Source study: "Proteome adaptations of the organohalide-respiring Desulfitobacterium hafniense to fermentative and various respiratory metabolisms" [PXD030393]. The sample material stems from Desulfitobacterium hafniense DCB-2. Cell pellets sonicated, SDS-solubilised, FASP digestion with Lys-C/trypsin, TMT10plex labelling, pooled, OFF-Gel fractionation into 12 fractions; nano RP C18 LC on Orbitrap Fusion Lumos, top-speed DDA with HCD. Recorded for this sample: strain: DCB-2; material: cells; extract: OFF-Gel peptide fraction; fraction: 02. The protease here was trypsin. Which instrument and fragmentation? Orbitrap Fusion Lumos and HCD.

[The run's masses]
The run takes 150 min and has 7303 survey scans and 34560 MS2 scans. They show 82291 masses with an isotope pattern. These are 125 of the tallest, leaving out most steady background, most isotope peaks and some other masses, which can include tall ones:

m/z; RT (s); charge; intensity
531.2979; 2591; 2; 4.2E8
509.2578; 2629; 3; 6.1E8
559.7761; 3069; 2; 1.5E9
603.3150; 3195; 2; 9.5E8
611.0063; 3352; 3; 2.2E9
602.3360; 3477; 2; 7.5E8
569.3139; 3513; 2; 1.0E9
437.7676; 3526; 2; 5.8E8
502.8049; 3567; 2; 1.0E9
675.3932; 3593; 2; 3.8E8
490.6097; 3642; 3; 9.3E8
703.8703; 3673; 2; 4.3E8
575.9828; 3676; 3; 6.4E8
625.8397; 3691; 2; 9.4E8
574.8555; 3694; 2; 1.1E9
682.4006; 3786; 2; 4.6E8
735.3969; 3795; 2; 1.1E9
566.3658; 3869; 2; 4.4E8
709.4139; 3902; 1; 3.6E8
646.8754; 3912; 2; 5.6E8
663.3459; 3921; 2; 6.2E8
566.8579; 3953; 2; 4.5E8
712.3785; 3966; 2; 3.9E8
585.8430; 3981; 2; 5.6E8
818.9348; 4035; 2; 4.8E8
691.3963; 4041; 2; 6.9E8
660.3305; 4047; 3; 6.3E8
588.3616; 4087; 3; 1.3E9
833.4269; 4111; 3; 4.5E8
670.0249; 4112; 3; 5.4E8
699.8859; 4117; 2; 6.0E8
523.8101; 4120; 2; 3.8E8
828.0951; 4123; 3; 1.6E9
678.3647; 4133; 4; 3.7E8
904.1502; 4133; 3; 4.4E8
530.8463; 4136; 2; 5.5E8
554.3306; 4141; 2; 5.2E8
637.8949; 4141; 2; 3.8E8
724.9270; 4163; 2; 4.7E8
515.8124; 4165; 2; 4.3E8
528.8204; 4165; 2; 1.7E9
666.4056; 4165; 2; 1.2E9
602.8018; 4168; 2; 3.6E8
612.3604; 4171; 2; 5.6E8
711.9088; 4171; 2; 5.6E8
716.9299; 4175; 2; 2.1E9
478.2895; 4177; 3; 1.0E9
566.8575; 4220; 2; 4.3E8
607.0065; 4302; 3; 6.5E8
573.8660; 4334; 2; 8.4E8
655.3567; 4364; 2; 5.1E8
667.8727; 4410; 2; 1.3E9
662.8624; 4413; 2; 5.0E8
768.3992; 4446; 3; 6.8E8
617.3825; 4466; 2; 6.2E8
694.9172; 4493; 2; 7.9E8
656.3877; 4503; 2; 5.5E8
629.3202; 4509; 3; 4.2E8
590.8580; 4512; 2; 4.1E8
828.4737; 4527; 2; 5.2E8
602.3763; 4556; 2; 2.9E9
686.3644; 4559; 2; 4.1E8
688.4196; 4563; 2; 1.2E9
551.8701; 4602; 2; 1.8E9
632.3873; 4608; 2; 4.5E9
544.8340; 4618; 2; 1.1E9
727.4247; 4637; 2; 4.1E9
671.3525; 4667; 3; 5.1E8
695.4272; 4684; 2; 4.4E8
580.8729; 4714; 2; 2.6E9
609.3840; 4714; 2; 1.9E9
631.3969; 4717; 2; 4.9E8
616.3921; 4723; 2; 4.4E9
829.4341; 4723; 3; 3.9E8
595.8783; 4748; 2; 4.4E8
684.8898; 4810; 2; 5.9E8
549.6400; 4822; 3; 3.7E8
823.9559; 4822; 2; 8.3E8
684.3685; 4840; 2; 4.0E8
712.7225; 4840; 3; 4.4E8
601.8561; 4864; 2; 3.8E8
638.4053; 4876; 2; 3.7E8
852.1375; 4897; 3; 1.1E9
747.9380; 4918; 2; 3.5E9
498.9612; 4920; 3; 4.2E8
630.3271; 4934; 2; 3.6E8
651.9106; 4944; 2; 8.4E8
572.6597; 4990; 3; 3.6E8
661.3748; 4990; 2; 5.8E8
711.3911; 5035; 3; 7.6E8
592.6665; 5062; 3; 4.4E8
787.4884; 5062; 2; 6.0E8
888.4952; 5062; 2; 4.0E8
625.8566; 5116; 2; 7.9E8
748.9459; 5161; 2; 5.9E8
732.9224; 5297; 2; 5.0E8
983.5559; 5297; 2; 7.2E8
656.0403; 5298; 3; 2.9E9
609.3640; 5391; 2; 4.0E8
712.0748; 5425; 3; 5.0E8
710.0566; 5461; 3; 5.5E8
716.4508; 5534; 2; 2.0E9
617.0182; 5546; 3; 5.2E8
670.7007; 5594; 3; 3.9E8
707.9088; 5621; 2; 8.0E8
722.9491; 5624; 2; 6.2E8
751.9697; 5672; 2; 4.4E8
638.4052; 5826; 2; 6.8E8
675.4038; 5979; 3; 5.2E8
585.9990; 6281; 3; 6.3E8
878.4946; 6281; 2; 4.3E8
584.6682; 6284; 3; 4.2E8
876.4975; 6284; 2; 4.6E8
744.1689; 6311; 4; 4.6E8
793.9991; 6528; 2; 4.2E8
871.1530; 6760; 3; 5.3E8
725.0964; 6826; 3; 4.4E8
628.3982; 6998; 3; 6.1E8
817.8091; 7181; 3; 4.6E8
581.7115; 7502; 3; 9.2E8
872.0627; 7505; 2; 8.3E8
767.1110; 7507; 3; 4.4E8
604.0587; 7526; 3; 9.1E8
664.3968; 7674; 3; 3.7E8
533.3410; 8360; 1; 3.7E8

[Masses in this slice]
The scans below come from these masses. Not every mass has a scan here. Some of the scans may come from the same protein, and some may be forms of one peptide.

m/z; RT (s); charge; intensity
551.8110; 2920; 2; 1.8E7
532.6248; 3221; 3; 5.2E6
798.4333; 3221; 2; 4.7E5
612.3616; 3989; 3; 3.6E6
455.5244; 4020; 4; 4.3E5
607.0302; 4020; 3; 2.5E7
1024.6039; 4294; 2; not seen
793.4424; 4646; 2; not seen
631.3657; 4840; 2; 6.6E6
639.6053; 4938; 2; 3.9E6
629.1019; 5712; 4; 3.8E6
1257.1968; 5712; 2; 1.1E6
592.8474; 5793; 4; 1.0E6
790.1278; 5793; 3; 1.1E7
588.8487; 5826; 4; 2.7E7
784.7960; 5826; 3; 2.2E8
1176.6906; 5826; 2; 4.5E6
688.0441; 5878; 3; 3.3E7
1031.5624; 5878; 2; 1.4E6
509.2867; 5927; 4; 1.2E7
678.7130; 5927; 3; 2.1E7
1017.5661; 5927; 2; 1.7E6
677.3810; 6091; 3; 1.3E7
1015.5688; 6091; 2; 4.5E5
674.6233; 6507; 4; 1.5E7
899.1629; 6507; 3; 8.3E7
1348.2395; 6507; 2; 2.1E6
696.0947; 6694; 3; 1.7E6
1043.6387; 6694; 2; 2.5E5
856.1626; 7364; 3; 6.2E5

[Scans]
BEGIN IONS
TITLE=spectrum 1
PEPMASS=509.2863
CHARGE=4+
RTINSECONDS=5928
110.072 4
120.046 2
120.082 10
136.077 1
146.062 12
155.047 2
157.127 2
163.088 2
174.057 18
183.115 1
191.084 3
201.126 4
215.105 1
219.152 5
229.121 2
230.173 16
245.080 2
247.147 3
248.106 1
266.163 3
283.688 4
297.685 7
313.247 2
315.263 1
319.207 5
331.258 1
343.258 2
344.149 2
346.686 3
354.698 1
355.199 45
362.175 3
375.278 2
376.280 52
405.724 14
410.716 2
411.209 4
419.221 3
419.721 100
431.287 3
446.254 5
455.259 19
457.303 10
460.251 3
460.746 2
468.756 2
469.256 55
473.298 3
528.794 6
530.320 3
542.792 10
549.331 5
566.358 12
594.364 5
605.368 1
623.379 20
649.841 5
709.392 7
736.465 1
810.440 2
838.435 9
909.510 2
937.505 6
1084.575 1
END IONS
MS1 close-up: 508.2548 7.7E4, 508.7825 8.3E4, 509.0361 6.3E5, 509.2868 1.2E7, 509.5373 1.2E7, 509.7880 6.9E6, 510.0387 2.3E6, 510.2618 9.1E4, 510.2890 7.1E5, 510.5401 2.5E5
Best candidate: [+229.1629]-INHDEVFVDLGW[+3.9949]K[+229.1629]
Estimated confidence: 0.90
Peak identities: 419.721 [b5^2], 469.256 [b6^2], 376.280 [y1], 355.199 [b4^2], 623.379 [y3], 230.173 [intact tag], 566.358 [y2], 457.303 [b2], 542.792 [b7^2], 120.082 [immonium F], 838.435 [b5], 297.685 [b3^2], 709.392 [b4], 937.505 [b6], 594.364 [b3], 219.152 [internal-VF-28], 549.331 [y2-17], 649.841 [b9^2], 201.126 [internal-EV-28], 411.209 [b5-17^2], 110.072 [immonium H], 362.175 [internal-FVD], 247.147 [internal-VF], 346.686 [b4-17^2], 460.251 [b6-18^2], 245.080 [internal-DE], 460.746 [b6-17^2], 343.258 [b1], 410.716 [b5-18^2], 229.121 [internal-EV], 344.149 [internal-DEV], 810.440 [a5], 909.510 [a6], 1084.575 [b7], 605.368 [y3-18], 248.106 [internal-GW[+3.9949]], 736.465 [y4], 215.105 [internal-VD], 315.263 [a1]

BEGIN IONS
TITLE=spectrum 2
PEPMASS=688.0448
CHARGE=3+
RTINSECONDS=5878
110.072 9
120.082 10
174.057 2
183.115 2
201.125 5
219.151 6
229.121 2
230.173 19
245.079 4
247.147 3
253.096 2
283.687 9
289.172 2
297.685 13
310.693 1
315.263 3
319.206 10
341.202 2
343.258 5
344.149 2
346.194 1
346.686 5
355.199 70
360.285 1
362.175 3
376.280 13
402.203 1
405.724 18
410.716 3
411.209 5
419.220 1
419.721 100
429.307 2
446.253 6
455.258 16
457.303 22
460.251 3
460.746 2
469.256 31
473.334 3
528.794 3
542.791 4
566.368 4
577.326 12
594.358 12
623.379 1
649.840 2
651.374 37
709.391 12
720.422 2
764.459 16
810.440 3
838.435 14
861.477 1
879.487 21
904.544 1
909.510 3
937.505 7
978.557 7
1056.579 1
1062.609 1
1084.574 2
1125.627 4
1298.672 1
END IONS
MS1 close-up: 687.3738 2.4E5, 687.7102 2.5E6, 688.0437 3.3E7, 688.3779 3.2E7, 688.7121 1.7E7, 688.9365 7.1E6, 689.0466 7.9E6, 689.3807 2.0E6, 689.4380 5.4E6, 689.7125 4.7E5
Relative to scan 1, the neutral mass is about 28.00 Da heavier. The peaks in common include that scan's b5, b5^2, b6, b6^2, b7, b7^2, b9^2 and y1. Moved by the same mass: scan 1's y3 to 651.374, y4 to 764.459.
Best candidate: [+229.1629]-INHDEVFVDLGW[+31.9898]K[+229.1629]
Estimated confidence: 0.80
Peak identities: 419.721 [b5^2], 355.199 [b4^2], 651.374 [y3], 469.256 [b6^2], 457.303 [b2], 879.487 [y5], 230.173 [intact tag], 764.459 [y4], 838.435 [b5], 297.685 [b3^2], 376.280 [y1], 709.391 [b4], 594.358 [b3], 120.082 [immonium F], 110.072 [immonium H], 978.557 [y6], 937.505 [b6], 219.151 [internal-VF-28], 343.258 [b1], 201.125 [internal-EV-28], 346.686 [b4-17^2], 411.209 [b5-17^2], 1125.627 [y7], 542.791 [b7^2], 566.368 [a3], 245.079 [internal-DE], 362.175 [internal-FVD], 909.510 [a6], 810.440 [a5], 315.263 [a1], 247.147 [internal-VF], 460.251 [b6-18^2], 410.716 [b5-18^2], 1084.574 [b7], 229.121 [internal-EV], 460.746 [b6-17^2], 649.840 [b9^2], 344.149 [internal-DEV], 289.172 [b3-17^2], 253.096 [internal-HD], 429.307 [a2], 861.477 [y5-18], 346.194 [b4-18^2], 1056.579 [a7], 1298.672 [b9]

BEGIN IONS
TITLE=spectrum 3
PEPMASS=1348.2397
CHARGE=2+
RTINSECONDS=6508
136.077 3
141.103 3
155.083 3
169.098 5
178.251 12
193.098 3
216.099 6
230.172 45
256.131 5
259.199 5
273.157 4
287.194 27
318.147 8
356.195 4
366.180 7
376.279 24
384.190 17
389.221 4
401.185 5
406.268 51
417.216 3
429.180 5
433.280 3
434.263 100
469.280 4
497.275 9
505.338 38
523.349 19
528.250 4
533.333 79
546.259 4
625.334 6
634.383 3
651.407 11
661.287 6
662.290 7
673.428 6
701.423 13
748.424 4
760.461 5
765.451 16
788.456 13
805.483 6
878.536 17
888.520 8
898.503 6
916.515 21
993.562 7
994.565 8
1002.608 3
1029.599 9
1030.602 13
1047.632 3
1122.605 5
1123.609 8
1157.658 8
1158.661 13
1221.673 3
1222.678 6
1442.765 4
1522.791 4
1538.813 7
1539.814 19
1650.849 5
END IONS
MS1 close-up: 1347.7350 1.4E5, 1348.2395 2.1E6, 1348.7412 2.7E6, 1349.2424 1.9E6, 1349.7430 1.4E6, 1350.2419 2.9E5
Best candidate: [+229.1629]-GFVPASQIQPGYVEDLNQFK[+229.1629]
Estimated confidence: 0.99
Peak identities: 434.263 [b2], 533.333 [b3], 406.268 [a2], 230.172 [intact tag], 505.338 [a3], 287.194 [b1], 376.279 [y1], 916.515 [b7], 523.349 [y2], 384.190 [internal-PASQ], 878.536 [y5], 765.451 [y4], 701.423 [b5], 788.456 [b6], 651.407 [y3], 1029.599 [b8], 497.275 [internal-PASQI], 318.147 [internal-PGY], 1157.658 [b9], 994.565 [y6 iso1], 888.520 [a7], 993.562 [y6], 1538.813 [y11], 661.287 [internal-PGYVED], 216.099 [internal-SQ], 673.428 [a5], 625.334 [internal-PASQIQ], 898.503 [b7-18], 1122.605 [y7], 256.131 [internal-PAS], 169.098 [internal-PA], 760.461 [a6], 259.199 [a1], 748.424 [y4-17], 546.259 [internal-PGYVE], 356.195 [internal-LNQ], 136.077 [immonium Y], 1221.673 [y8], 634.383 [y3-17], 417.216 [internal-PGYV], 141.103 [internal-PA-28], 155.083 [internal-PG]

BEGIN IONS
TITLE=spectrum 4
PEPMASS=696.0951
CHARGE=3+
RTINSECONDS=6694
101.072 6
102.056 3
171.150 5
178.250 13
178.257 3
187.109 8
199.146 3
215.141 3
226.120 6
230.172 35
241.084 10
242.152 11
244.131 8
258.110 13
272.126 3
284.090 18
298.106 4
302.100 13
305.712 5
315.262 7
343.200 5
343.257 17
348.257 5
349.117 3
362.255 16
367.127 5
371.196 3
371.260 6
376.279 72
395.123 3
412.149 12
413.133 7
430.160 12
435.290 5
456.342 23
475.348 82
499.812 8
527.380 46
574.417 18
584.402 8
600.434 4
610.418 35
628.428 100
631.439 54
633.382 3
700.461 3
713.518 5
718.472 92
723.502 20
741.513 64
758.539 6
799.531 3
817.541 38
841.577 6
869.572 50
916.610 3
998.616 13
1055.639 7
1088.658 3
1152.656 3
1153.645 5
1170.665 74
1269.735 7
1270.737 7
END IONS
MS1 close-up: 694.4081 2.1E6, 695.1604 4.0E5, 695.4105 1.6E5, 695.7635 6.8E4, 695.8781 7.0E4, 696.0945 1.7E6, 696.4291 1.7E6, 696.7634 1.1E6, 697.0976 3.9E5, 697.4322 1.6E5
Best candidate: [+229.1629]-LLATLQEGDVVSGVVK[+229.1629]
Estimated confidence: 0.99
Peak identities: 628.428 [b4], 718.472 [y5], 475.348 [y2], 1170.665 [b9], 376.279 [y1], 741.513 [b5], 631.439 [y4], 869.572 [b6], 527.380 [b3], 817.541 [y6], 230.172 [intact tag], 610.418 [b4-18], 456.342 [b2], 723.502 [b5-18], 284.090 [internal-EGD-18], 574.417 [y3], 343.257 [b1], 998.616 [b7], 258.110 [internal-QE], 302.100 [internal-EGD], 430.160 [internal-QEGD], 242.152 [internal-LQ], 244.131 [internal-VSG], 187.109 [internal-VS], 1055.639 [b8], 315.262 [a1], 1270.737 [b10 iso1], 1269.735 [b10], 101.072 [immonium Q], 226.120 [internal-VSG-18], 841.577 [a6], 713.518 [a5], 1153.645 [b9-17], 171.150 [internal-VV-28], 343.200 [internal-TLQ], 600.434 [a4], 700.461 [y5-18], 1088.658 [y9], 1152.656 [b9-18], 215.141 [internal-TL], 272.126 [internal-GDV], 799.531 [y6-18], 102.056 [immonium E], 199.146 [internal-VV], 371.196 [internal-LQE], 916.610 [y7]

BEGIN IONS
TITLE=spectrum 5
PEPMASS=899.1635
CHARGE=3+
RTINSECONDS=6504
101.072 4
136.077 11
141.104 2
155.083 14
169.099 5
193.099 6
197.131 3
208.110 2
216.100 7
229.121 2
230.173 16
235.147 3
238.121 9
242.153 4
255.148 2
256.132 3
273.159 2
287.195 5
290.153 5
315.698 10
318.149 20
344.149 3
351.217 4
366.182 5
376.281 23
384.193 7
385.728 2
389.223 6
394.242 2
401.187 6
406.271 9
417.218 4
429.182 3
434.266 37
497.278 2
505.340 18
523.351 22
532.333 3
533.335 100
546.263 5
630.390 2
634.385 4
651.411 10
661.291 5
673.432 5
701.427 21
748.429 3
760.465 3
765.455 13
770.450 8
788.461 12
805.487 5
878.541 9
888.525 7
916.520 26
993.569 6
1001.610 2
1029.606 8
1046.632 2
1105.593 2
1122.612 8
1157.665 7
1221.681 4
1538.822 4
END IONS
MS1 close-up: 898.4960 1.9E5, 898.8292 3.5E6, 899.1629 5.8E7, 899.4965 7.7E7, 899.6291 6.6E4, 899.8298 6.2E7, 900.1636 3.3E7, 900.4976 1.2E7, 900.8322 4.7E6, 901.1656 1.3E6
Same neutral mass as scan 3, in a different charge state and at about the same time. The peaks in common include that scan's y2, y3, y4, y5, y6, y7, y8 and y11.
Best candidate: [+229.1629]-GFVPASQIQPGYVEDLNQFK[+229.1629]
Estimated confidence: 0.99
Peak identities: 533.335 [b3], 434.266 [b2], 916.520 [b7], 376.281 [y1], 523.351 [y2], 701.427 [b5], 318.149 [internal-PGY], 505.340 [a3], 230.173 [intact tag], 155.083 [internal-PG], 765.455 [y4], 788.461 [b6], 136.077 [immonium Y], 651.411 [y3], 406.271 [a2], 238.121 [internal-PAS-18], 878.541 [y5], 770.450 [b6-18], 1029.606 [b8], 1122.612 [y7], 384.193 [internal-PASQ], 216.100 [internal-SQ], 1157.665 [b9], 888.525 [a7], 993.569 [y6], 661.291 [internal-PGYVED], 673.432 [a5], 287.195 [b1], 546.263 [internal-PGYVE], 169.099 [internal-PA], 1538.822 [y11], 417.218 [internal-PGYV], 634.385 [y3-17], 1221.681 [y8], 101.072 [immonium Q], 242.153 [internal-QI], 256.132 [internal-PAS], 344.149 [internal-VED], 760.465 [a6], 748.429 [y4-17], 197.131 [internal-VP], 497.278 [internal-PASQI], 141.104 [internal-PA-28], 630.390 [b4], 229.121 [internal-VE], 1105.593 [y7-17], 1001.610 [a8]

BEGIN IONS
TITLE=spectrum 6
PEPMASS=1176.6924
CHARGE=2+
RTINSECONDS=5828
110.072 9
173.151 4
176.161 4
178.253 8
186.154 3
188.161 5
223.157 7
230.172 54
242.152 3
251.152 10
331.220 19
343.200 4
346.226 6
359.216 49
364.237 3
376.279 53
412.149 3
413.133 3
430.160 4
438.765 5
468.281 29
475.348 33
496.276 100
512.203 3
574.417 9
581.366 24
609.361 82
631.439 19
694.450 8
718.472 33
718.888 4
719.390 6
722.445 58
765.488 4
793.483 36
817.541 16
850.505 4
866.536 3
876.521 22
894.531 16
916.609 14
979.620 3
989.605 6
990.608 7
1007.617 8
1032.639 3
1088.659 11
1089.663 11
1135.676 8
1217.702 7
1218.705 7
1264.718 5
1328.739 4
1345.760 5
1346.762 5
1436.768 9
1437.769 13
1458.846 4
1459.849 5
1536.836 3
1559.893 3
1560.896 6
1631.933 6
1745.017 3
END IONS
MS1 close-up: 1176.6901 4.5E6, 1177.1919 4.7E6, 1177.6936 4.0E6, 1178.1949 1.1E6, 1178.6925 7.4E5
Relative to scan 4, this peptide measures about 266.11 Da heavier. Recurring here: scan 4's y1, y2, y3, y4, y5, y6, y7 and y9. Shifted by that mass: scan 4's b1 to 609.361 (b3 here), b2 to 722.445 (b4 here), b3 to 793.483 (b5 here), b4 to 894.531 (b6 here), b5 to 1007.617 (b7 here).
Best candidate: [+229.1629]-EHLLATLQEGDVVSGVVK[+229.1629]
Estimated confidence: 0.99
Peak identities: 496.276 [b2], 609.361 [b3], 722.445 [b4], 230.172 [intact tag], 376.279 [y1], 359.216 [b1], 793.483 [b5], 718.472 [y5], 475.348 [y2], 468.281 [a2], 581.366 [a3], 876.521 [b6-18], 631.439 [y4], 331.220 [a1], 894.531 [b6], 817.541 [y6], 916.609 [y7], 1437.769 [b11 iso1], 1089.663 [y9 iso1], 1088.659 [y9], 251.152 [internal-HL], 1436.768 [b11], 574.417 [y3], 110.072 [immonium H], 694.450 [a4], 1007.617 [b7], 1135.676 [b8], 1218.705 [y10 iso1], 223.157 [internal-HL-28], 1217.702 [y10], 719.390 [b11^2 iso1], 1560.896 [y13 iso1], 989.605 [b7-18], 1264.718 [b9], 1346.762 [y11 iso1], 1459.849 [y12 iso1], 1345.760 [y11], 765.488 [a5], 1328.739 [y11-17], 718.888 [b11^2], 430.160 [internal-QEGD], 1458.846 [y12], 343.200 [internal-TLQ], 364.237 [internal-HLL], 866.536 [a6], 1559.893 [y13], 242.152 [internal-LQ], 979.620 [a7]

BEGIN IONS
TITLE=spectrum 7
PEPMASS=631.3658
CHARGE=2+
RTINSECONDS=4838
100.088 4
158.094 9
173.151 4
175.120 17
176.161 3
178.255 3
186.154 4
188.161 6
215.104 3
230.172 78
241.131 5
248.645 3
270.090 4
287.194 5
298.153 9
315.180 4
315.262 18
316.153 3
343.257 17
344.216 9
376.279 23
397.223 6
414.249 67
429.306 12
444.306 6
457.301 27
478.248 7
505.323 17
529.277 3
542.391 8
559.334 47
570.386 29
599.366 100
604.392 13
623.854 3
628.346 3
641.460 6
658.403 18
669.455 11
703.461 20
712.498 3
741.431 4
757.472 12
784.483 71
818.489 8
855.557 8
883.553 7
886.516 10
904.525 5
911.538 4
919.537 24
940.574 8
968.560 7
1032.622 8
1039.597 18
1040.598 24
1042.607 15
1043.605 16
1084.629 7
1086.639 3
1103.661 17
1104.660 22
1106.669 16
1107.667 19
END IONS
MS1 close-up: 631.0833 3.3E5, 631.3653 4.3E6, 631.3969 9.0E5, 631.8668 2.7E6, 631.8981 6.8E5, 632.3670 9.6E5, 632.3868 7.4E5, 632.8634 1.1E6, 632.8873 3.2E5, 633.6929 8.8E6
Best candidate: [+229.1629]-GGLIVDVGM[+15.9949]R
Estimated confidence: 0.99
Peak identities: 599.366 [p-64^2], 230.172 [intact tag], 784.483 [b6], 414.249 [y4-64], 570.386 [b4], 457.301 [b3], 175.120 [y1], 429.306 [a3], 669.455 [b5], 344.216 [b2], 158.094 [y1-17], 542.391 [a4], 940.574 [b8], 855.557 [a7], 883.553 [b7], 478.248 [y4], 641.460 [a5], 287.194 [b1], 911.538 [y9-64], 741.431 [y7-64], 315.180 [y3-64], 628.346 [y6-64], 529.277 [y5-64]
Probably co-isolated: [+229.1629]-ITDVVEK[+229.1629] (2+, m/z 631.40): 376.279 [y1], 444.306 [b2], 505.323 [y2], 559.334 [b3], 604.392 [y3], 658.403 [b4], 703.461 [y4], 757.472 [b5], 818.489 [y5], 886.516 [b6], 919.537 [y6]

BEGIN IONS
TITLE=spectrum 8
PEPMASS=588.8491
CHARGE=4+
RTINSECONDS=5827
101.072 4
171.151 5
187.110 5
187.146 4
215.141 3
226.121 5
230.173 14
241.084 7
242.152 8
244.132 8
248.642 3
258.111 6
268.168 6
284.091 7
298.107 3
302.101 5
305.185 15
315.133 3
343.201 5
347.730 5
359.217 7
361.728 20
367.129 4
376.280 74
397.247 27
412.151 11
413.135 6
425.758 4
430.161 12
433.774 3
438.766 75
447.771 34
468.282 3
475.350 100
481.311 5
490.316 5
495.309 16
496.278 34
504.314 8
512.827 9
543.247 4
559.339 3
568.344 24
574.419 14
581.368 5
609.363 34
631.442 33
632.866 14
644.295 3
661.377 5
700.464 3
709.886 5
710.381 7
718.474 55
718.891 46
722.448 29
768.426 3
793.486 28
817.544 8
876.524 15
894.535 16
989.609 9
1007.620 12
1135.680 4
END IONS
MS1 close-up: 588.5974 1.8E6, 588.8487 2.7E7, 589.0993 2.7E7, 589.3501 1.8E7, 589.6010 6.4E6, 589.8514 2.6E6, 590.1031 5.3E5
Same neutral mass as scan 6, in a different charge state and at about the same time. Recurring here: scan 6's b8, b11^2, y1, y2, y3, y4, y5 and y6.
Best candidate: [+229.1629]-EHLLATLQEGDVVSGVVK[+229.1629]
Estimated confidence: 0.99
Peak identities: 475.350 [y2], 438.766 [b6-18^2], 376.280 [y1], 718.474 [y5], 718.891 [b11^2], 609.363 [b3], 447.771 [b6^2], 496.278 [b2], 631.442 [y4], 722.448 [b4], 793.486 [b5], 397.247 [b5^2], 568.344 [b8^2], 361.728 [b4^2], 894.535 [b6], 495.309 [b7-18^2], 876.524 [b6-18], 305.185 [b3^2], 230.173 [intact tag], 632.866 [b9^2], 574.419 [y3], 430.161 [internal-QEGD], 1007.620 [b7], 989.609 [b7-18], 817.544 [y6], 244.132 [internal-VSG], 504.314 [b7^2], 242.152 [internal-LQ], 710.381 [b11-17^2], 359.217 [b1], 284.091 [internal-EGD-18], 258.111 [internal-QE], 226.121 [internal-VSG-18], 709.886 [b11-18^2], 187.110 [internal-VS], 343.201 [internal-TLQ], 302.101 [internal-EGD], 661.377 [b10^2], 581.368 [a3], 187.146 [internal-TL-28], 1135.680 [b8], 101.072 [immonium Q], 248.642 [b2^2], 559.339 [b8-18^2], 768.426 [b12^2], 468.282 [a2], 215.141 [internal-TL], 700.464 [y5-18], 315.133 [internal-QEG]

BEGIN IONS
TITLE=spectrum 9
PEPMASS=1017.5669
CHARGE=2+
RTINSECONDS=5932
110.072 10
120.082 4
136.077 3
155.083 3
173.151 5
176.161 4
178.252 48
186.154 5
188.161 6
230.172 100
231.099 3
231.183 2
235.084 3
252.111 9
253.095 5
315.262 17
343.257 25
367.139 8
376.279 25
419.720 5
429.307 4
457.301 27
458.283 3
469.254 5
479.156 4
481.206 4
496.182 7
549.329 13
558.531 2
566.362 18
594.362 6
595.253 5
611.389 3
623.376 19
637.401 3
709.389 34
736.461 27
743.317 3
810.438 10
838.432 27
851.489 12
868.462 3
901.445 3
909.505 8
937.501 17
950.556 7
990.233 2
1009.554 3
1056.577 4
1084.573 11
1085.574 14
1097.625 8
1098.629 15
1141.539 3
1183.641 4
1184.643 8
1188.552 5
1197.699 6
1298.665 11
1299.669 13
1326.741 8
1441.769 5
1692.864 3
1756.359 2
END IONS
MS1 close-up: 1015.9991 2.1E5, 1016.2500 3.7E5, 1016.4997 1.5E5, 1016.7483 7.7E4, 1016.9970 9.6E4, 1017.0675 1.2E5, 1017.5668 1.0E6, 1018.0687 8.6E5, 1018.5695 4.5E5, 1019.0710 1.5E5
Same neutral mass as scan 1, at another charge and at about the same time. Shared peaks include scan 1's b4, b5, b6, b6^2, b7, y1, y3 and y4.
Best candidate: [+229.1629]-INHDEVFVDLGW[+3.9949]K[+229.1629]
Estimated confidence: 0.90
Peak identities: 230.172 [intact tag], 709.389 [b4], 736.461 [y4], 838.432 [b5], 457.301 [b2], 343.257 [b1], 376.279 [y1], 623.376 [y3], 566.362 [a3], 315.262 [a1], 937.501 [b6], 1085.574 [b7 iso1], 549.329 [y2-17], 1299.669 [b9 iso1], 851.489 [y5], 1298.665 [b9], 1084.573 [b7], 110.072 [immonium H], 810.438 [a5], 252.111 [internal-NH], 1097.625 [y7], 909.505 [a6], 367.139 [internal-NHD], 496.182 [internal-NHDE], 950.556 [y6], 594.362 [b3], 253.095 [internal-HD], 469.254 [b6^2], 481.206 [internal-HDEV], 120.082 [immonium F], 1056.577 [a7], 429.307 [a2], 1183.641 [b8]

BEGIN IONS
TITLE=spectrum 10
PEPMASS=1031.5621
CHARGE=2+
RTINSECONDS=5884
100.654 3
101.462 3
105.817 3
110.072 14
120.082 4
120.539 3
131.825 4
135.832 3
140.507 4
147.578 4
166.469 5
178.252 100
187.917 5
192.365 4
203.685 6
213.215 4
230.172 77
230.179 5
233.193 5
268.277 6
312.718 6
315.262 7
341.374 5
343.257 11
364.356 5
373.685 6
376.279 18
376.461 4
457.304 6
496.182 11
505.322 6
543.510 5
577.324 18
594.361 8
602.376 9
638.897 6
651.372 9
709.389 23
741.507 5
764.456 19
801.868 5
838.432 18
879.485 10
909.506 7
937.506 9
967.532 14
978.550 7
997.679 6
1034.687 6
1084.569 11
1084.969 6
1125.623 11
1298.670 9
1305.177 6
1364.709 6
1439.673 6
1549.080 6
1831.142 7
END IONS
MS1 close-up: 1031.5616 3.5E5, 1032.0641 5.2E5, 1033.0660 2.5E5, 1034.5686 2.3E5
Against scan 9, this peptide measures about 27.99 Da heavier. The peaks in common include that scan's b2, b3, b4, b5, b6, b7, b9 and y1. Moved by the same mass: scan 9's y3 to 651.372, y4 to 764.456, y5 to 879.485, y6 to 978.550, y7 to 1125.623.
Best candidate: [+229.1629]-INHDEVFVDLGW[+31.9898]K[+229.1629]
Estimated confidence: 0.85
Peak identities: 230.172 [intact tag], 709.389 [b4], 764.456 [y4], 376.279 [y1], 838.432 [b5], 110.072 [immonium H], 1084.569 [b7], 1125.623 [y7], 343.257 [b1], 496.182 [internal-NHDE], 879.485 [y5], 1298.670 [b9], 937.506 [b6], 651.372 [y3], 594.361 [b3], 909.506 [a6], 315.262 [a1], 978.550 [y6], 457.304 [b2], 120.082 [immonium F]

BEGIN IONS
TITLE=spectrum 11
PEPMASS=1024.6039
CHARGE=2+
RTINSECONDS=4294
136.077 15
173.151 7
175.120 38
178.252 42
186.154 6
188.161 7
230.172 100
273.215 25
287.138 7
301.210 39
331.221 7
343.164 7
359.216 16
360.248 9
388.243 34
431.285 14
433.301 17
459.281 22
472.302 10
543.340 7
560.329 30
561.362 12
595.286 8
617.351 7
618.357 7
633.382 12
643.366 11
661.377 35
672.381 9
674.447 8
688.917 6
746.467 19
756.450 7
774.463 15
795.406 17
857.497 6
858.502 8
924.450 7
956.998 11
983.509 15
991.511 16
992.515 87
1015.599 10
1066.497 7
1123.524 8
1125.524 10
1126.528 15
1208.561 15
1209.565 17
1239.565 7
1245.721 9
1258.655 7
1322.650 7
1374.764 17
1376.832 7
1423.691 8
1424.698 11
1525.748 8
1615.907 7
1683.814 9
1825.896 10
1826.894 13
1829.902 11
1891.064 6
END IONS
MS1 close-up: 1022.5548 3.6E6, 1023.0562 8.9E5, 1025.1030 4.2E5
Best candidate: [+229.1629]-ELAESK[+229.1629]EEIQGK[+229.1629]
Estimated confidence: 0.90
Peak identities: 230.172 [intact tag], 433.301 [y2], 1374.764 [b8], 359.216 [b1], 561.362 [y3], 472.302 [b2], 1015.599 [p-18^2], 672.381 [b4], 1245.721 [b7], 674.447 [y4], 1615.907 [b10], 1376.832 [y8], 543.340 [b3], 331.221 [a1], 688.917 [y8^2]

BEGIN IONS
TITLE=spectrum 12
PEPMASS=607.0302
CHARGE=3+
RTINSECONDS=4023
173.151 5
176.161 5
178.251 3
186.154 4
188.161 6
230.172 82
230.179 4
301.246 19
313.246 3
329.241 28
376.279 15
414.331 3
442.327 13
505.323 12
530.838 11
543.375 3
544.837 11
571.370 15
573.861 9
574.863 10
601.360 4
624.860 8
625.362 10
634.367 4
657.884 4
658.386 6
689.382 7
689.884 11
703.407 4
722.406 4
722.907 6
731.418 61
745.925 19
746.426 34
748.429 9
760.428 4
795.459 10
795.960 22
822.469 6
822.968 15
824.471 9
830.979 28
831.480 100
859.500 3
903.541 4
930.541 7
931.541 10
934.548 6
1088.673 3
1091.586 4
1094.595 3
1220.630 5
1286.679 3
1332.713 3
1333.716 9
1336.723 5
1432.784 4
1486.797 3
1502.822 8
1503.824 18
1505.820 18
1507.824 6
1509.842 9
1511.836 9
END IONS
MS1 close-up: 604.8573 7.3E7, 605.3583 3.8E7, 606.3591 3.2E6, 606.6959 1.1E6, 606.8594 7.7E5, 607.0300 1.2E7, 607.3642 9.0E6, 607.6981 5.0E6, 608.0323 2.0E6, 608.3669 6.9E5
Best candidate: [+229.1629]-VIEC[+57.0215]K[+229.1629]PEEK[+229.1629]
Estimated confidence: 0.99
Peak identities: 230.172 [intact tag], 731.418 [y4], 746.426 [y8^2 iso1], 329.241 [b1], 745.925 [y8^2], 301.246 [a1], 571.370 [b3], 376.279 [y1], 442.327 [b2], 505.323 [y2], 544.837 [b5^2], 689.884 [y7^2 iso1], 625.362 [y6^2 iso1], 624.860 [y6^2], 689.382 [y7^2], 658.386 [b7^2 iso1], 722.907 [b8^2 iso1], 601.360 [p-17^3], 657.884 [b7^2], 634.367 [y3], 760.428 [internal-IEC[+57.0215]K[+229.1629]], 722.406 [b8^2], 543.375 [a3], 414.331 [a2], 1088.673 [b5]

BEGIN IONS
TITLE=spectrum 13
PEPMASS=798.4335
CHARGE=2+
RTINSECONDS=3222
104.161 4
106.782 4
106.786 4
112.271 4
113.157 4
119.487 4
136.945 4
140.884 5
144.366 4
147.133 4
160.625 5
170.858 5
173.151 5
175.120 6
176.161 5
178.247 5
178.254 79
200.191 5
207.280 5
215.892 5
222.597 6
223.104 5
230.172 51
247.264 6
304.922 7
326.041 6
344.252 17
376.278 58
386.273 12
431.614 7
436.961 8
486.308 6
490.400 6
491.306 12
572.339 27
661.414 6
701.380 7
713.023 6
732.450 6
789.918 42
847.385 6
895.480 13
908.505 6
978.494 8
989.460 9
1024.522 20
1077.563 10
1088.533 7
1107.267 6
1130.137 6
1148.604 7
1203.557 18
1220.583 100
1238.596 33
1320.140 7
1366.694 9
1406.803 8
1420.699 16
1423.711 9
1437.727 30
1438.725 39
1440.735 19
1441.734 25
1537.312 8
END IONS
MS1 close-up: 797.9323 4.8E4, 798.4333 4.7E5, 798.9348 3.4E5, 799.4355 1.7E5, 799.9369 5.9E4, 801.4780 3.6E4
Best candidate: [+229.1629]-RADEM[+31.9898]AAVDK[+229.1629]
Estimated confidence: 0.90
Peak identities: 1220.583 [b9], 376.278 [y1], 230.172 [intact tag], 789.918 [p-17^2], 572.339 [b3], 1024.522 [y7], 1203.557 [b9-17], 895.480 [y6], 386.273 [b1], 491.306 [y2], 989.460 [b7-17], 701.380 [b4], 1088.533 [b8-17], 661.414 [y4], 847.385 [b5-17], 732.450 [y5]

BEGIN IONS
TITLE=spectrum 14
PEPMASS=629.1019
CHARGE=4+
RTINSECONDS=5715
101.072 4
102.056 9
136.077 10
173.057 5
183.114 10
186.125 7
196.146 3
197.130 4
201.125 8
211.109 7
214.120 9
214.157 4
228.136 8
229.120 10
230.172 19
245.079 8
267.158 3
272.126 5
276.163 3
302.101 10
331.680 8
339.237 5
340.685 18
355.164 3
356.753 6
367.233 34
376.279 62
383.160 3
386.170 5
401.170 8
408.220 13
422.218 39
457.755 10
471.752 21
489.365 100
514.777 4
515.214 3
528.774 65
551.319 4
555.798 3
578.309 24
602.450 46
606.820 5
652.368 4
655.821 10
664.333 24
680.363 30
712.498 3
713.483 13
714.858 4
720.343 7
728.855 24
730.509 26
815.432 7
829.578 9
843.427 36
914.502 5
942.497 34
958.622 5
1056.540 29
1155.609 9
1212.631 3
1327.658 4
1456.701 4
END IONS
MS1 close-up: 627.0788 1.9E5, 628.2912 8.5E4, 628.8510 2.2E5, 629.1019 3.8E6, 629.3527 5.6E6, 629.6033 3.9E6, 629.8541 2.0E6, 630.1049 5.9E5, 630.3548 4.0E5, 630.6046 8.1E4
Best candidate: [+229.1629]-HPSEYVNVGDEVEVQILK[+229.1629]
Estimated confidence: 0.99
Peak identities: 489.365 [y2], 528.774 [b7^2], 376.279 [y1], 602.450 [y3], 422.218 [b5^2], 843.427 [b5], 367.233 [b1], 942.497 [b6], 680.363 [b4], 1056.540 [b7], 730.509 [y4], 728.855 [b11^2], 578.309 [b8^2], 664.333 [b10^2], 471.752 [b6^2], 230.172 [intact tag], 340.685 [b4^2], 713.483 [y4-17], 136.077 [immonium Y], 655.821 [b10-17^2], 229.120 [internal-EV], 302.101 [internal-GDE], 214.120 [internal-VN], 1155.609 [b8], 829.578 [y5], 102.056 [immonium E], 228.136 [internal-VQ], 245.079 [internal-DE], 331.680 [b4-18^2], 201.125 [internal-EV-28], 401.170 [internal-VGDE], 720.343 [b11-17^2], 211.109 [internal-EV-18], 186.125 [internal-VN-28], 815.432 [a5], 606.820 [b9^2], 272.126 [internal-VGD], 914.502 [a6], 958.622 [y6], 339.237 [a1], 386.170 [internal-NVGD], 173.057 [internal-GD], 1327.658 [b10], 551.319 [b3], 1456.701 [b11], 101.072 [immonium Q], 652.368 [a4], 1212.631 [b9], 712.498 [y4-18], 276.163 [b3^2], 267.158 [b3-18^2]

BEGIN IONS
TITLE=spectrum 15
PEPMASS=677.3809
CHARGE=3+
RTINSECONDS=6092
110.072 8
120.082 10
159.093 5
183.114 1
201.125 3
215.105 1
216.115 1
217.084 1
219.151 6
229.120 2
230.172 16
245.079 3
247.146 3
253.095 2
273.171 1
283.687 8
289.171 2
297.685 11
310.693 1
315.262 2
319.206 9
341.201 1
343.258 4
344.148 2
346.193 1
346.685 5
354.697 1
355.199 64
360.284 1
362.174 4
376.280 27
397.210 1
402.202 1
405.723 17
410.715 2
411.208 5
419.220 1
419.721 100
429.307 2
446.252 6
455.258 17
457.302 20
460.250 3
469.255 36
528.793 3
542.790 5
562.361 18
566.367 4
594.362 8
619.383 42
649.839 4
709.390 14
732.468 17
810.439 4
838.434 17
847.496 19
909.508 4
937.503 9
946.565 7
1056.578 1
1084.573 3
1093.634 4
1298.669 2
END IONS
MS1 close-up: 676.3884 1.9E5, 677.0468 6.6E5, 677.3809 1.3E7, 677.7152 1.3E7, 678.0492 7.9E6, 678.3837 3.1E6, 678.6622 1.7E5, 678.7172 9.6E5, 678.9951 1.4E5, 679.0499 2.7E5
Against scan 1, this peptide measures about 4.00 Da lighter. The peaks in common include that scan's b5, b5^2, b6, b6^2, b7, b7^2, b9^2 and y1. Shifted by that mass: that scan's y2 to 562.361, y3 to 619.383, y4 to 732.468.
Best candidate: [+229.1629]-INHDEVFVDLGWK[+229.1629]
Estimated confidence: 0.99
Peak identities: 419.721 [b5^2], 355.199 [b4^2], 619.383 [y3], 469.255 [b6^2], 376.280 [y1], 457.302 [b2], 847.496 [y5], 562.361 [y2], 838.434 [b5], 732.468 [y4], 230.172 [intact tag], 709.390 [b4], 297.685 [b3^2], 120.082 [immonium F], 937.503 [b6], 594.362 [b3], 110.072 [immonium H], 946.565 [y6], 219.151 [internal-VF-28], 346.685 [b4-17^2], 542.790 [b7^2], 159.093 [immonium W], 411.208 [b5-17^2], 343.258 [b1], 566.367 [a3], 1093.634 [y7], 909.508 [a6], 810.439 [a5], 362.174 [internal-FVD], 649.839 [b9^2], 201.125 [internal-EV-28], 245.079 [internal-DE], 247.146 [internal-VF], 1084.573 [b7], 460.250 [b6-18^2], 410.715 [b5-18^2], 315.262 [a1], 344.148 [internal-DEV], 1298.669 [b9], 289.171 [b3-17^2], 229.120 [internal-EV], 253.095 [internal-HD], 429.307 [a2], 273.171 [y2-17^2], 1056.578 [a7], 346.193 [b4-18^2], 215.105 [internal-VD], 217.084 [internal-DE-28]

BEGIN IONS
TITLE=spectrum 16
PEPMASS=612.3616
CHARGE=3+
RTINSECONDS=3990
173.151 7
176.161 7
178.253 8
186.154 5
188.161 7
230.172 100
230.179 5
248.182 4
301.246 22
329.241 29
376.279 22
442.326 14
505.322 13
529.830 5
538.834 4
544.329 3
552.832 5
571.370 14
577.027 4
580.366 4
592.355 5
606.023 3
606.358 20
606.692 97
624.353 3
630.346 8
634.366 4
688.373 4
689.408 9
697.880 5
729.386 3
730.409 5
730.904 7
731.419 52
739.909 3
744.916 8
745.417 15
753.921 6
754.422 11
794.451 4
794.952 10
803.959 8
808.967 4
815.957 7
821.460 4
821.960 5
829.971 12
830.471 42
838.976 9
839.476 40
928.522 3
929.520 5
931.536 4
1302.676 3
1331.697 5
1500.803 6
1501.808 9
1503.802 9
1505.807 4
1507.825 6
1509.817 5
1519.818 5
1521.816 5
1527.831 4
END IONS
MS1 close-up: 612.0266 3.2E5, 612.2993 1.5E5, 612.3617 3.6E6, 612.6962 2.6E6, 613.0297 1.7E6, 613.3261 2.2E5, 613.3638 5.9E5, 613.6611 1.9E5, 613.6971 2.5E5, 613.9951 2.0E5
Best candidate: [+229.1629]-VIEC[+57.0215]K[+229.1629]P[+15.9949]EEK[+229.1629]
Estimated confidence: 0.45
Peak identities: 230.172 [intact tag], 606.692 [p-17^3], 329.241 [b1], 301.246 [a1], 376.279 [y1], 606.358 [p-18^3], 745.417 [y8-18^2 iso1], 571.370 [b3], 442.326 [b2], 505.322 [y2], 744.916 [y8-18^2], 753.921 [y8^2], 730.409 [b8^2], 592.355 [b6-18^2], 688.373 [y7-18^2], 634.366 [y3], 544.329 [y5-17^2]

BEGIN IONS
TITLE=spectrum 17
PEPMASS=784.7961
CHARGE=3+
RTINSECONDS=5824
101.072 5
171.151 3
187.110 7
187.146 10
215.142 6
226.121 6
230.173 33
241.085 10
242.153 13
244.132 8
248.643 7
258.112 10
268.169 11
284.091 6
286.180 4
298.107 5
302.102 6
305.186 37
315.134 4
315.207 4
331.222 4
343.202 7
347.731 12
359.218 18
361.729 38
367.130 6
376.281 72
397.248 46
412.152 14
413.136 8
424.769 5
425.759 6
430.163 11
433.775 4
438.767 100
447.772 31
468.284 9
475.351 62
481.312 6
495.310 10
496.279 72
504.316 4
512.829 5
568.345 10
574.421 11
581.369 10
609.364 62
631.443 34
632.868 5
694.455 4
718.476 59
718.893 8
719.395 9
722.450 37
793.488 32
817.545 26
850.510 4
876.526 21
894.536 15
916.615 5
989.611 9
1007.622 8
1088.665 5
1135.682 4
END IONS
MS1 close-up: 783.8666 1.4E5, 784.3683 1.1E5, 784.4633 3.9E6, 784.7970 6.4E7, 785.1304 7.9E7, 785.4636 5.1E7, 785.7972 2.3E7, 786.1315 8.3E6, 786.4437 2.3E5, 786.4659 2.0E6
Same neutral mass as scan 8, at another charge and at about the same time. Shared peaks include that scan's b9^2, b11^2, y1, y2, y3, y4, y5 and y6.
Best candidate: [+229.1629]-EHLLATLQEGDVVSGVVK[+229.1629]
Estimated confidence: 0.99
Peak identities: 438.767 [b6-18^2], 376.281 [y1], 496.279 [b2], 609.364 [b3], 475.351 [y2], 718.476 [y5], 397.248 [b5^2], 361.729 [b4^2], 722.450 [b4], 305.186 [b3^2], 631.443 [y4], 230.173 [intact tag], 793.488 [b5], 447.772 [b6^2], 817.545 [y6], 876.526 [b6-18], 359.218 [b1], 894.536 [b6], 242.153 [internal-LQ], 574.421 [y3], 430.163 [internal-QEGD], 268.169 [internal-LAT-18], 258.112 [internal-QE], 187.146 [internal-TL-28], 581.369 [a3], 495.310 [b7-18^2], 568.345 [b8^2], 719.395 [b11^2 iso1], 989.611 [b7-18], 468.284 [a2], 718.893 [b11^2], 1007.622 [b7], 244.132 [internal-VSG], 343.202 [internal-TLQ], 248.643 [b2^2], 187.110 [internal-VS], 284.091 [internal-EGD-18], 302.102 [internal-EGD], 215.142 [internal-TL], 226.121 [internal-VSG-18], 632.868 [b9^2], 1088.665 [y9], 916.615 [y7], 101.072 [immonium Q], 504.316 [b7^2], 331.222 [a1], 315.134 [internal-QEG], 1135.682 [b8], 286.180 [internal-LAT], 694.455 [a4]

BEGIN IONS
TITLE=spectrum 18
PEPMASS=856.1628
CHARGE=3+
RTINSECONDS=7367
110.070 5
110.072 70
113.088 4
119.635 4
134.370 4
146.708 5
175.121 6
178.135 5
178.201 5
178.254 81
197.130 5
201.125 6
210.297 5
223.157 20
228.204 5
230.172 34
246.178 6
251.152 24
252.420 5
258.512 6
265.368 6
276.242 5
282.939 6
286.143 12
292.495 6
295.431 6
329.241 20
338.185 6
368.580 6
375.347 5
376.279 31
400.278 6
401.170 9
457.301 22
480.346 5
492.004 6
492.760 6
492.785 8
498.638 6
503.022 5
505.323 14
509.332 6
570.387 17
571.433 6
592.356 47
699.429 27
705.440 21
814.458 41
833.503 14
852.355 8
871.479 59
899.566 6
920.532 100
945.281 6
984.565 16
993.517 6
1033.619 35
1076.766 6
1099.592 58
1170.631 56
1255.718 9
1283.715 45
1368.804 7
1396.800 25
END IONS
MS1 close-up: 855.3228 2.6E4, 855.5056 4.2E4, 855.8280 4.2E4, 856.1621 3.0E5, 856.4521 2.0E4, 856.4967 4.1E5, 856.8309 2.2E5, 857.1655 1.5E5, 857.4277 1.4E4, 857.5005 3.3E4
Best candidate: [+229.1629]-VQLEDGIDALIHISQLSEK[+229.1629]
Estimated confidence: 0.99
Peak identities: 920.532 [y6], 110.072 [immonium H], 871.479 [b6], 1099.592 [b8], 1170.631 [b9], 592.356 [y3], 1283.715 [b10], 814.458 [b5], 1033.619 [y7], 230.172 [intact tag], 376.279 [y1], 699.429 [b4], 1396.800 [b11], 251.152 [internal-IH], 457.301 [b2], 705.440 [y4], 223.157 [internal-IH-28], 329.241 [b1], 570.387 [b3], 984.565 [b7], 833.503 [y5], 505.323 [y2], 286.143 [internal-DGI], 401.170 [internal-DGID], 1255.718 [a10], 1368.804 [a11], 201.125 [internal-IS], 338.185 [internal-HIS]

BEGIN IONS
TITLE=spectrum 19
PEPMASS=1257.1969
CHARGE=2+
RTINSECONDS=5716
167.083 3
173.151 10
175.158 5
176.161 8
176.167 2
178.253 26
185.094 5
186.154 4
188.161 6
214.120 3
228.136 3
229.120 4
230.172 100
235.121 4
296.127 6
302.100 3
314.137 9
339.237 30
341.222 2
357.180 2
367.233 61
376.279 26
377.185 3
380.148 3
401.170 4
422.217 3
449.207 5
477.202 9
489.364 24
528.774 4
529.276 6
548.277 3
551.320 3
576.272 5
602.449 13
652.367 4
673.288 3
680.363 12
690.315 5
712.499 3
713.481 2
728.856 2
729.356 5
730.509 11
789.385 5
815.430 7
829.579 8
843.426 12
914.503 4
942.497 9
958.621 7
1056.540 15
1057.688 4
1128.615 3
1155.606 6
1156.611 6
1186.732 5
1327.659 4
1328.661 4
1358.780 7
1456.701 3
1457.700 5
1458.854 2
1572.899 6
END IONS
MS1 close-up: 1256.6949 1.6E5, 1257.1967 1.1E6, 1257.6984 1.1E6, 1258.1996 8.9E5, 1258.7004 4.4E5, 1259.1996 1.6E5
The same neutral mass as scan 14, at another charge and at about the same time. Shared peaks include scan 14's b11, b11^2, y1, y2, y3, y4, y5 and y6.
Best candidate: [+229.1629]-HPSEYVNVGDEVEVQILK[+229.1629]
Estimated confidence: 0.99
Peak identities: 230.172 [intact tag], 367.233 [b1], 339.237 [a1], 376.279 [y1], 489.364 [y2], 1056.540 [b7], 602.449 [y3], 680.363 [b4], 843.426 [b5], 730.509 [y4], 942.497 [b6], 314.137 [internal-PSE], 477.202 [internal-PSEY], 829.579 [y5], 1358.780 [y10], 958.621 [y6], 815.430 [a5], 296.127 [internal-PSE-18], 1156.611 [b8 iso1], 1155.606 [b8], 576.272 [internal-PSEYV], 1457.700 [b11 iso1], 690.315 [internal-PSEYVN], 185.094 [internal-PS], 1186.732 [y8], 229.120 [internal-EV], 1328.661 [b10 iso1], 652.367 [a4], 401.170 [internal-VGDE], 1057.688 [y7], 1327.659 [b10], 914.503 [a6], 377.185 [internal-YVN], 167.083 [internal-PS-18], 1456.701 [b11], 214.120 [internal-VN], 302.100 [internal-GDE], 551.320 [b3], 380.148 [internal-SEY], 712.499 [y4-18], 228.136 [internal-VQ], 713.481 [y4-17], 357.180 [internal-EVQ], 728.856 [b11^2], 341.222 [internal-VQI]

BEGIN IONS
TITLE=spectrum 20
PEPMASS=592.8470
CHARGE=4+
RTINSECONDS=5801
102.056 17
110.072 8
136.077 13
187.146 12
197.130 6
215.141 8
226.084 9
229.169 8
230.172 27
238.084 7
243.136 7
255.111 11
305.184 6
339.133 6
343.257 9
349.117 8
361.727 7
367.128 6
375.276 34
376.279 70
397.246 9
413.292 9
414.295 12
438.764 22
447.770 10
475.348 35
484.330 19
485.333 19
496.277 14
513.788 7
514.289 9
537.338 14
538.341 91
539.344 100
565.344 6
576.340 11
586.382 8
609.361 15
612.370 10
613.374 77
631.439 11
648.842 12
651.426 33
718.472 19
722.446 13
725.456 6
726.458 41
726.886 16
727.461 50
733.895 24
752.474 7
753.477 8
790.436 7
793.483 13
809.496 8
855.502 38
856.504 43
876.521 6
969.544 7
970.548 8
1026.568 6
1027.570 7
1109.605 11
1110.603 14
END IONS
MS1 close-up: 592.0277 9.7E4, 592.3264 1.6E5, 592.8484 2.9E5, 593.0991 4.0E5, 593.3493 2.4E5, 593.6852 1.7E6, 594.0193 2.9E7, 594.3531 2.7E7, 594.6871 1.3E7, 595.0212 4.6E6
Best candidate: no peptide assigned

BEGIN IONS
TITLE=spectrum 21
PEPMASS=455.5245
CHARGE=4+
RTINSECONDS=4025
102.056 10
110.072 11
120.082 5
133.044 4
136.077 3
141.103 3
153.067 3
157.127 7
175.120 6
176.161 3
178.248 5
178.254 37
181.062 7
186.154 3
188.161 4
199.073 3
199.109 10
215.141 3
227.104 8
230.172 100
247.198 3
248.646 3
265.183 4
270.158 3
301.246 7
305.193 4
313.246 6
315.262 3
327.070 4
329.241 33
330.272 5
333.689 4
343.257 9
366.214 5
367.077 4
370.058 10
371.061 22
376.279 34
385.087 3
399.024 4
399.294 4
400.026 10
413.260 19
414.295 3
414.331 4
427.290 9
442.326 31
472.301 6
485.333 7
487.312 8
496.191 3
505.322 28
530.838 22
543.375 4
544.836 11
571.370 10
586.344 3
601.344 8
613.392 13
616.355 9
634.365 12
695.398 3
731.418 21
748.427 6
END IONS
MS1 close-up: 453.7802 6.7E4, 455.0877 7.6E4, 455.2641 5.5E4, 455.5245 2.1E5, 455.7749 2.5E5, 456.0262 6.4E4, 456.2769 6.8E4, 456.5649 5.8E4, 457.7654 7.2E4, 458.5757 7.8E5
Same neutral mass as scan 12, at another charge and at about the same time. Shared peaks include scan 12's b1, b2, b3, b5^2, y1, y2, y3 and y4.
Best candidate: [+229.1629]-VIEC[+57.0215]K[+229.1629]PEEK[+229.1629]
Estimated confidence: 0.99
Peak identities: 230.172 [intact tag], 376.279 [y1], 329.241 [b1], 442.326 [b2], 505.322 [y2], 731.418 [y4], 634.365 [y3], 544.836 [b5^2], 571.370 [b3], 102.056 [immonium E], 616.355 [y3-18], 487.312 [y2-18], 301.246 [a1], 366.214 [y4^2], 133.044 [immonium C(cam)], 543.375 [a3], 414.331 [a2]

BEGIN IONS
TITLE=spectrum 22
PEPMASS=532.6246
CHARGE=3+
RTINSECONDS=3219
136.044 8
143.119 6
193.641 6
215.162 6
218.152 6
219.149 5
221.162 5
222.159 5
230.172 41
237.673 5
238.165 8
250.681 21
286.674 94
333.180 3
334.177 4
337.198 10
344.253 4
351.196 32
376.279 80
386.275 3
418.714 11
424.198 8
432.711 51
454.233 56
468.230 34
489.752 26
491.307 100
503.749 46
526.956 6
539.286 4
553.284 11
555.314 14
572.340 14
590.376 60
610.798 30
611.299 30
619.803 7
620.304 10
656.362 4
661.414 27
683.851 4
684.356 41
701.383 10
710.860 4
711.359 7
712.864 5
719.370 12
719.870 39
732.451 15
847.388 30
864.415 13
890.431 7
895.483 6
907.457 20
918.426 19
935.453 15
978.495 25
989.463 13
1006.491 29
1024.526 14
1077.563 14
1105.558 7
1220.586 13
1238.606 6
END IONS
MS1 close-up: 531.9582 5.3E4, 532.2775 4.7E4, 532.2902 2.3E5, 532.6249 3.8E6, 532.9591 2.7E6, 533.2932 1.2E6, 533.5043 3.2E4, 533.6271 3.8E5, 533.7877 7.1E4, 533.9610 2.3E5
The same neutral mass as scan 13, in a different charge state and at about the same time. Shared peaks include that scan's b4, b9, y1, y2, y4, y5, y6 and y7.
Best candidate: [+229.1629]-RADEM[+31.9898]AAVDK[+229.1629]
Estimated confidence: 0.90
Peak identities: 491.307 [y2], 286.674 [b3^2], 376.279 [y1], 590.376 [y3], 432.711 [b5^2], 503.749 [b7^2], 230.172 [intact tag], 684.356 [b4-17], 468.230 [b6^2], 351.196 [b4^2], 611.299 [b9^2 iso1], 847.388 [b5-17], 610.798 [b9^2], 1006.491 [b7], 661.414 [y4], 978.495 [a7], 907.457 [a6], 918.426 [b6-17], 935.453 [b6], 732.451 [y5], 1077.563 [a8], 572.340 [b3], 555.314 [b3-17], 1024.526 [y7], 989.463 [b7-17], 864.415 [b5], 1220.586 [b9], 553.284 [b8^2], 701.383 [b4], 424.198 [b5-17^2], 1105.558 [b8], 895.483 [y6], 193.641 [b1^2], 386.275 [b1]

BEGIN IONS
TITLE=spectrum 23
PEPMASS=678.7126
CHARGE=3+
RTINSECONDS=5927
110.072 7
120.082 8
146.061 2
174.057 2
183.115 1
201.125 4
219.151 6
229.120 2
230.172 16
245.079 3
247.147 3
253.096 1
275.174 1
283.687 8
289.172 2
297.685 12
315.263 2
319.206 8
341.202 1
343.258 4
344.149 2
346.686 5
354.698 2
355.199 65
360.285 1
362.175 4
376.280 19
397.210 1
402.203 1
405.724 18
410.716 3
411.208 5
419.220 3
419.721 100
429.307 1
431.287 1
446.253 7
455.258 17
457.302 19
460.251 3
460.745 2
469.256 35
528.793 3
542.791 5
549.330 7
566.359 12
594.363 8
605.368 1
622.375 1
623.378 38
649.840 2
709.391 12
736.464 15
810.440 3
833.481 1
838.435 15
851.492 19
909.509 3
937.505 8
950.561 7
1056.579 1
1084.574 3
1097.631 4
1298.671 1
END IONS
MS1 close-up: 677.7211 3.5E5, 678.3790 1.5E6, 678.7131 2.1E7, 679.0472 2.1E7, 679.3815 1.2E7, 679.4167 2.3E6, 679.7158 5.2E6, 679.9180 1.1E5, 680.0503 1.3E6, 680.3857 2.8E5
The same neutral mass as scan 1, in a different charge state and at about the same time. Recurring here: that scan's b6^2, b7, b7^2, b9^2, y1, y2, y3 and y4.
Best candidate: [+229.1629]-INHDEVFVDLGW[+3.9949]K[+229.1629]
Estimated confidence: 0.90
Peak identities: 419.721 [b5^2], 355.199 [b4^2], 623.378 [y3], 469.256 [b6^2], 457.302 [b2], 376.280 [y1], 851.492 [y5], 230.172 [intact tag], 838.435 [b5], 736.464 [y4], 709.391 [b4], 297.685 [b3^2], 566.359 [y2], 120.082 [immonium F], 937.505 [b6], 594.363 [b3], 549.330 [y2-17], 950.561 [y6], 110.072 [immonium H], 219.151 [internal-VF-28], 346.686 [b4-17^2], 411.208 [b5-17^2], 542.791 [b7^2], 1097.631 [y7], 201.125 [internal-EV-28], 343.258 [b1], 362.175 [internal-FVD], 810.440 [a5], 909.509 [a6], 245.079 [internal-DE], 247.147 [internal-VF], 460.251 [b6-18^2], 410.716 [b5-18^2], 1084.574 [b7], 649.840 [b9^2], 460.745 [b6-17^2], 229.120 [internal-EV], 289.172 [b3-17^2], 315.263 [a1], 344.149 [internal-DEV], 429.307 [a2], 253.096 [internal-HD], 1298.671 [b9], 605.368 [y3-18], 1056.579 [a7], 833.481 [y5-18]

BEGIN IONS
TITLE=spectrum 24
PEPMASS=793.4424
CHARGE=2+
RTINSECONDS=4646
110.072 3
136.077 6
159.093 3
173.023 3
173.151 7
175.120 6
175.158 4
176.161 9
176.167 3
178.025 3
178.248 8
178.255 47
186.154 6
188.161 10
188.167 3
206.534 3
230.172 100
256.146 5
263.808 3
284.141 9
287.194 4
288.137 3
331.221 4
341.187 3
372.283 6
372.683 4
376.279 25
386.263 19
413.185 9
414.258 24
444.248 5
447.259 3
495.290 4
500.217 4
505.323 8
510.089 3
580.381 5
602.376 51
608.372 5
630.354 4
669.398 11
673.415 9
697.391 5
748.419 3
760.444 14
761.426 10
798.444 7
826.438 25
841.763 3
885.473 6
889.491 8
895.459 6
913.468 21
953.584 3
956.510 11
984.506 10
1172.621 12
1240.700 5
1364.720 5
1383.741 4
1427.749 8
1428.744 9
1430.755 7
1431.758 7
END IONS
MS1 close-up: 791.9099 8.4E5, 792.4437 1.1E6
Best candidate: [+229.1629]-PSPWESAPEK[+229.1629]
Estimated confidence: 0.99
Peak identities: 230.172 [intact tag], 602.376 [y3], 376.279 [y1], 826.438 [b5], 414.258 [b2], 913.468 [b6], 386.263 [a2], 760.444 [y5], 1172.621 [y8], 669.398 [a4], 956.510 [a7], 984.506 [b7], 673.415 [y4], 413.185 [internal-PWE], 505.323 [y2], 889.491 [y6], 798.444 [a5], 895.459 [b6-18], 885.473 [a6], 697.391 [b4], 500.217 [internal-SPWE], 159.093 [immonium W]

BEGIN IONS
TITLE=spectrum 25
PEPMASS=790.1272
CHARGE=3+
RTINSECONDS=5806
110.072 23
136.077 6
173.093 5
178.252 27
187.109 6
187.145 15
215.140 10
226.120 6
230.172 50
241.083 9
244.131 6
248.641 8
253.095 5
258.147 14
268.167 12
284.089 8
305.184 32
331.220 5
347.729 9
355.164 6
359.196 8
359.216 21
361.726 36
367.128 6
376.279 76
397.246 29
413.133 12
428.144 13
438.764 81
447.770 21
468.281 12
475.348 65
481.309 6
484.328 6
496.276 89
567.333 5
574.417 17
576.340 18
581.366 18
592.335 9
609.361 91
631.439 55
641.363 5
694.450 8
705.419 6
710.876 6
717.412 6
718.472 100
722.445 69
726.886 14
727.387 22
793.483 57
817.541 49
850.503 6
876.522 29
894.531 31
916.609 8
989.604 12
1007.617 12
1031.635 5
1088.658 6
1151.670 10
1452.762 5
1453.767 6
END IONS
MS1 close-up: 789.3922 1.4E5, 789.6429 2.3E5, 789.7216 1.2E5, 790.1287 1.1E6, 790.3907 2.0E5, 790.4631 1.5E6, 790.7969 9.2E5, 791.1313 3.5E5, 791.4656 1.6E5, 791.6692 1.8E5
Best candidate: no peptide assigned

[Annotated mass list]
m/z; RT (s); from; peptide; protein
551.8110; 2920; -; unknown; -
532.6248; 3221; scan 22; [+229.1629]-RADEM[+31.9898]AAVDK[+229.1629]; ispH
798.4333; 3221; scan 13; [+229.1629]-RADEM[+31.9898]AAVDK[+229.1629]; ispH
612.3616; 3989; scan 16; [+229.1629]-VIEC[+57.0215]K[+229.1629]P[+15.9949]EEK[+229.1629] (only a guess); ispH, if the peptide is right
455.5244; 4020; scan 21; [+229.1629]-VIEC[+57.0215]K[+229.1629]PEEK[+229.1629]; ispH
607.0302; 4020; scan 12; [+229.1629]-VIEC[+57.0215]K[+229.1629]PEEK[+229.1629]; ispH
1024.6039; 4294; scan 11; [+229.1629]-ELAESK[+229.1629]EEIQGK[+229.1629]; ispH
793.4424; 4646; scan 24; [+229.1629]-PSPWESAPEK[+229.1629]; ispH
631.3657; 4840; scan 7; [+229.1629]-GGLIVDVGM[+15.9949]R; ispH
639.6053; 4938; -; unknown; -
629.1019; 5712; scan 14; [+229.1629]-HPSEYVNVGDEVEVQILK[+229.1629]; ispH
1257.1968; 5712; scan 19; [+229.1629]-HPSEYVNVGDEVEVQILK[+229.1629]; ispH
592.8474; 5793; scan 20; unknown; -
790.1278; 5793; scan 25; unknown; -
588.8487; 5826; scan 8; [+229.1629]-EHLLATLQEGDVVSGVVK[+229.1629]; ispH
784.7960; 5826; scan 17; [+229.1629]-EHLLATLQEGDVVSGVVK[+229.1629]; ispH
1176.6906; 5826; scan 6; [+229.1629]-EHLLATLQEGDVVSGVVK[+229.1629]; ispH
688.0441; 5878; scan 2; [+229.1629]-INHDEVFVDLGW[+31.9898]K[+229.1629] (uncertain); ispH, if the peptide is right
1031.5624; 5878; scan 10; [+229.1629]-INHDEVFVDLGW[+31.9898]K[+229.1629]; ispH
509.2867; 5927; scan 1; [+229.1629]-INHDEVFVDLGW[+3.9949]K[+229.1629]; ispH
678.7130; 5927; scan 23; [+229.1629]-INHDEVFVDLGW[+3.9949]K[+229.1629]; ispH
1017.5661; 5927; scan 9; [+229.1629]-INHDEVFVDLGW[+3.9949]K[+229.1629]; ispH
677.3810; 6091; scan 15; [+229.1629]-INHDEVFVDLGWK[+229.1629]; ispH
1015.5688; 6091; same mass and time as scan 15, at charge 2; [+229.1629]-INHDEVFVDLGWK[+229.1629]; ispH
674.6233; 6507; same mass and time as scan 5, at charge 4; [+229.1629]-GFVPASQIQPGYVEDLNQFK[+229.1629]; ispH
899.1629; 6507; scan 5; [+229.1629]-GFVPASQIQPGYVEDLNQFK[+229.1629]; ispH
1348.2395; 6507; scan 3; [+229.1629]-GFVPASQIQPGYVEDLNQFK[+229.1629]; ispH
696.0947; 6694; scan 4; [+229.1629]-LLATLQEGDVVSGVVK[+229.1629]; ispH
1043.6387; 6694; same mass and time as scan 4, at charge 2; [+229.1629]-LLATLQEGDVVSGVVK[+229.1629]; ispH
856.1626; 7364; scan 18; [+229.1629]-VQLEDGIDALIHISQLSEK[+229.1629]; ispH

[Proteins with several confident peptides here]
- Scans 1, 3, 4, 5, 6, 7, 8, 9, 10, 11, 12, 13, 14, 15, 17, 18, 19, 21, 22, 23 and 24: 11 peptides of 4-hydroxy-3-methylbut-2-enyl diphosphate reductase (ispH, B8G2Q3). These scans cover residues 308-320, 368-377, 380-391, 398-427, 462-479, 509-526, 543-552, 573-591 and 610-618 of its 661 residues. Scans 2 and 16 may belong here too.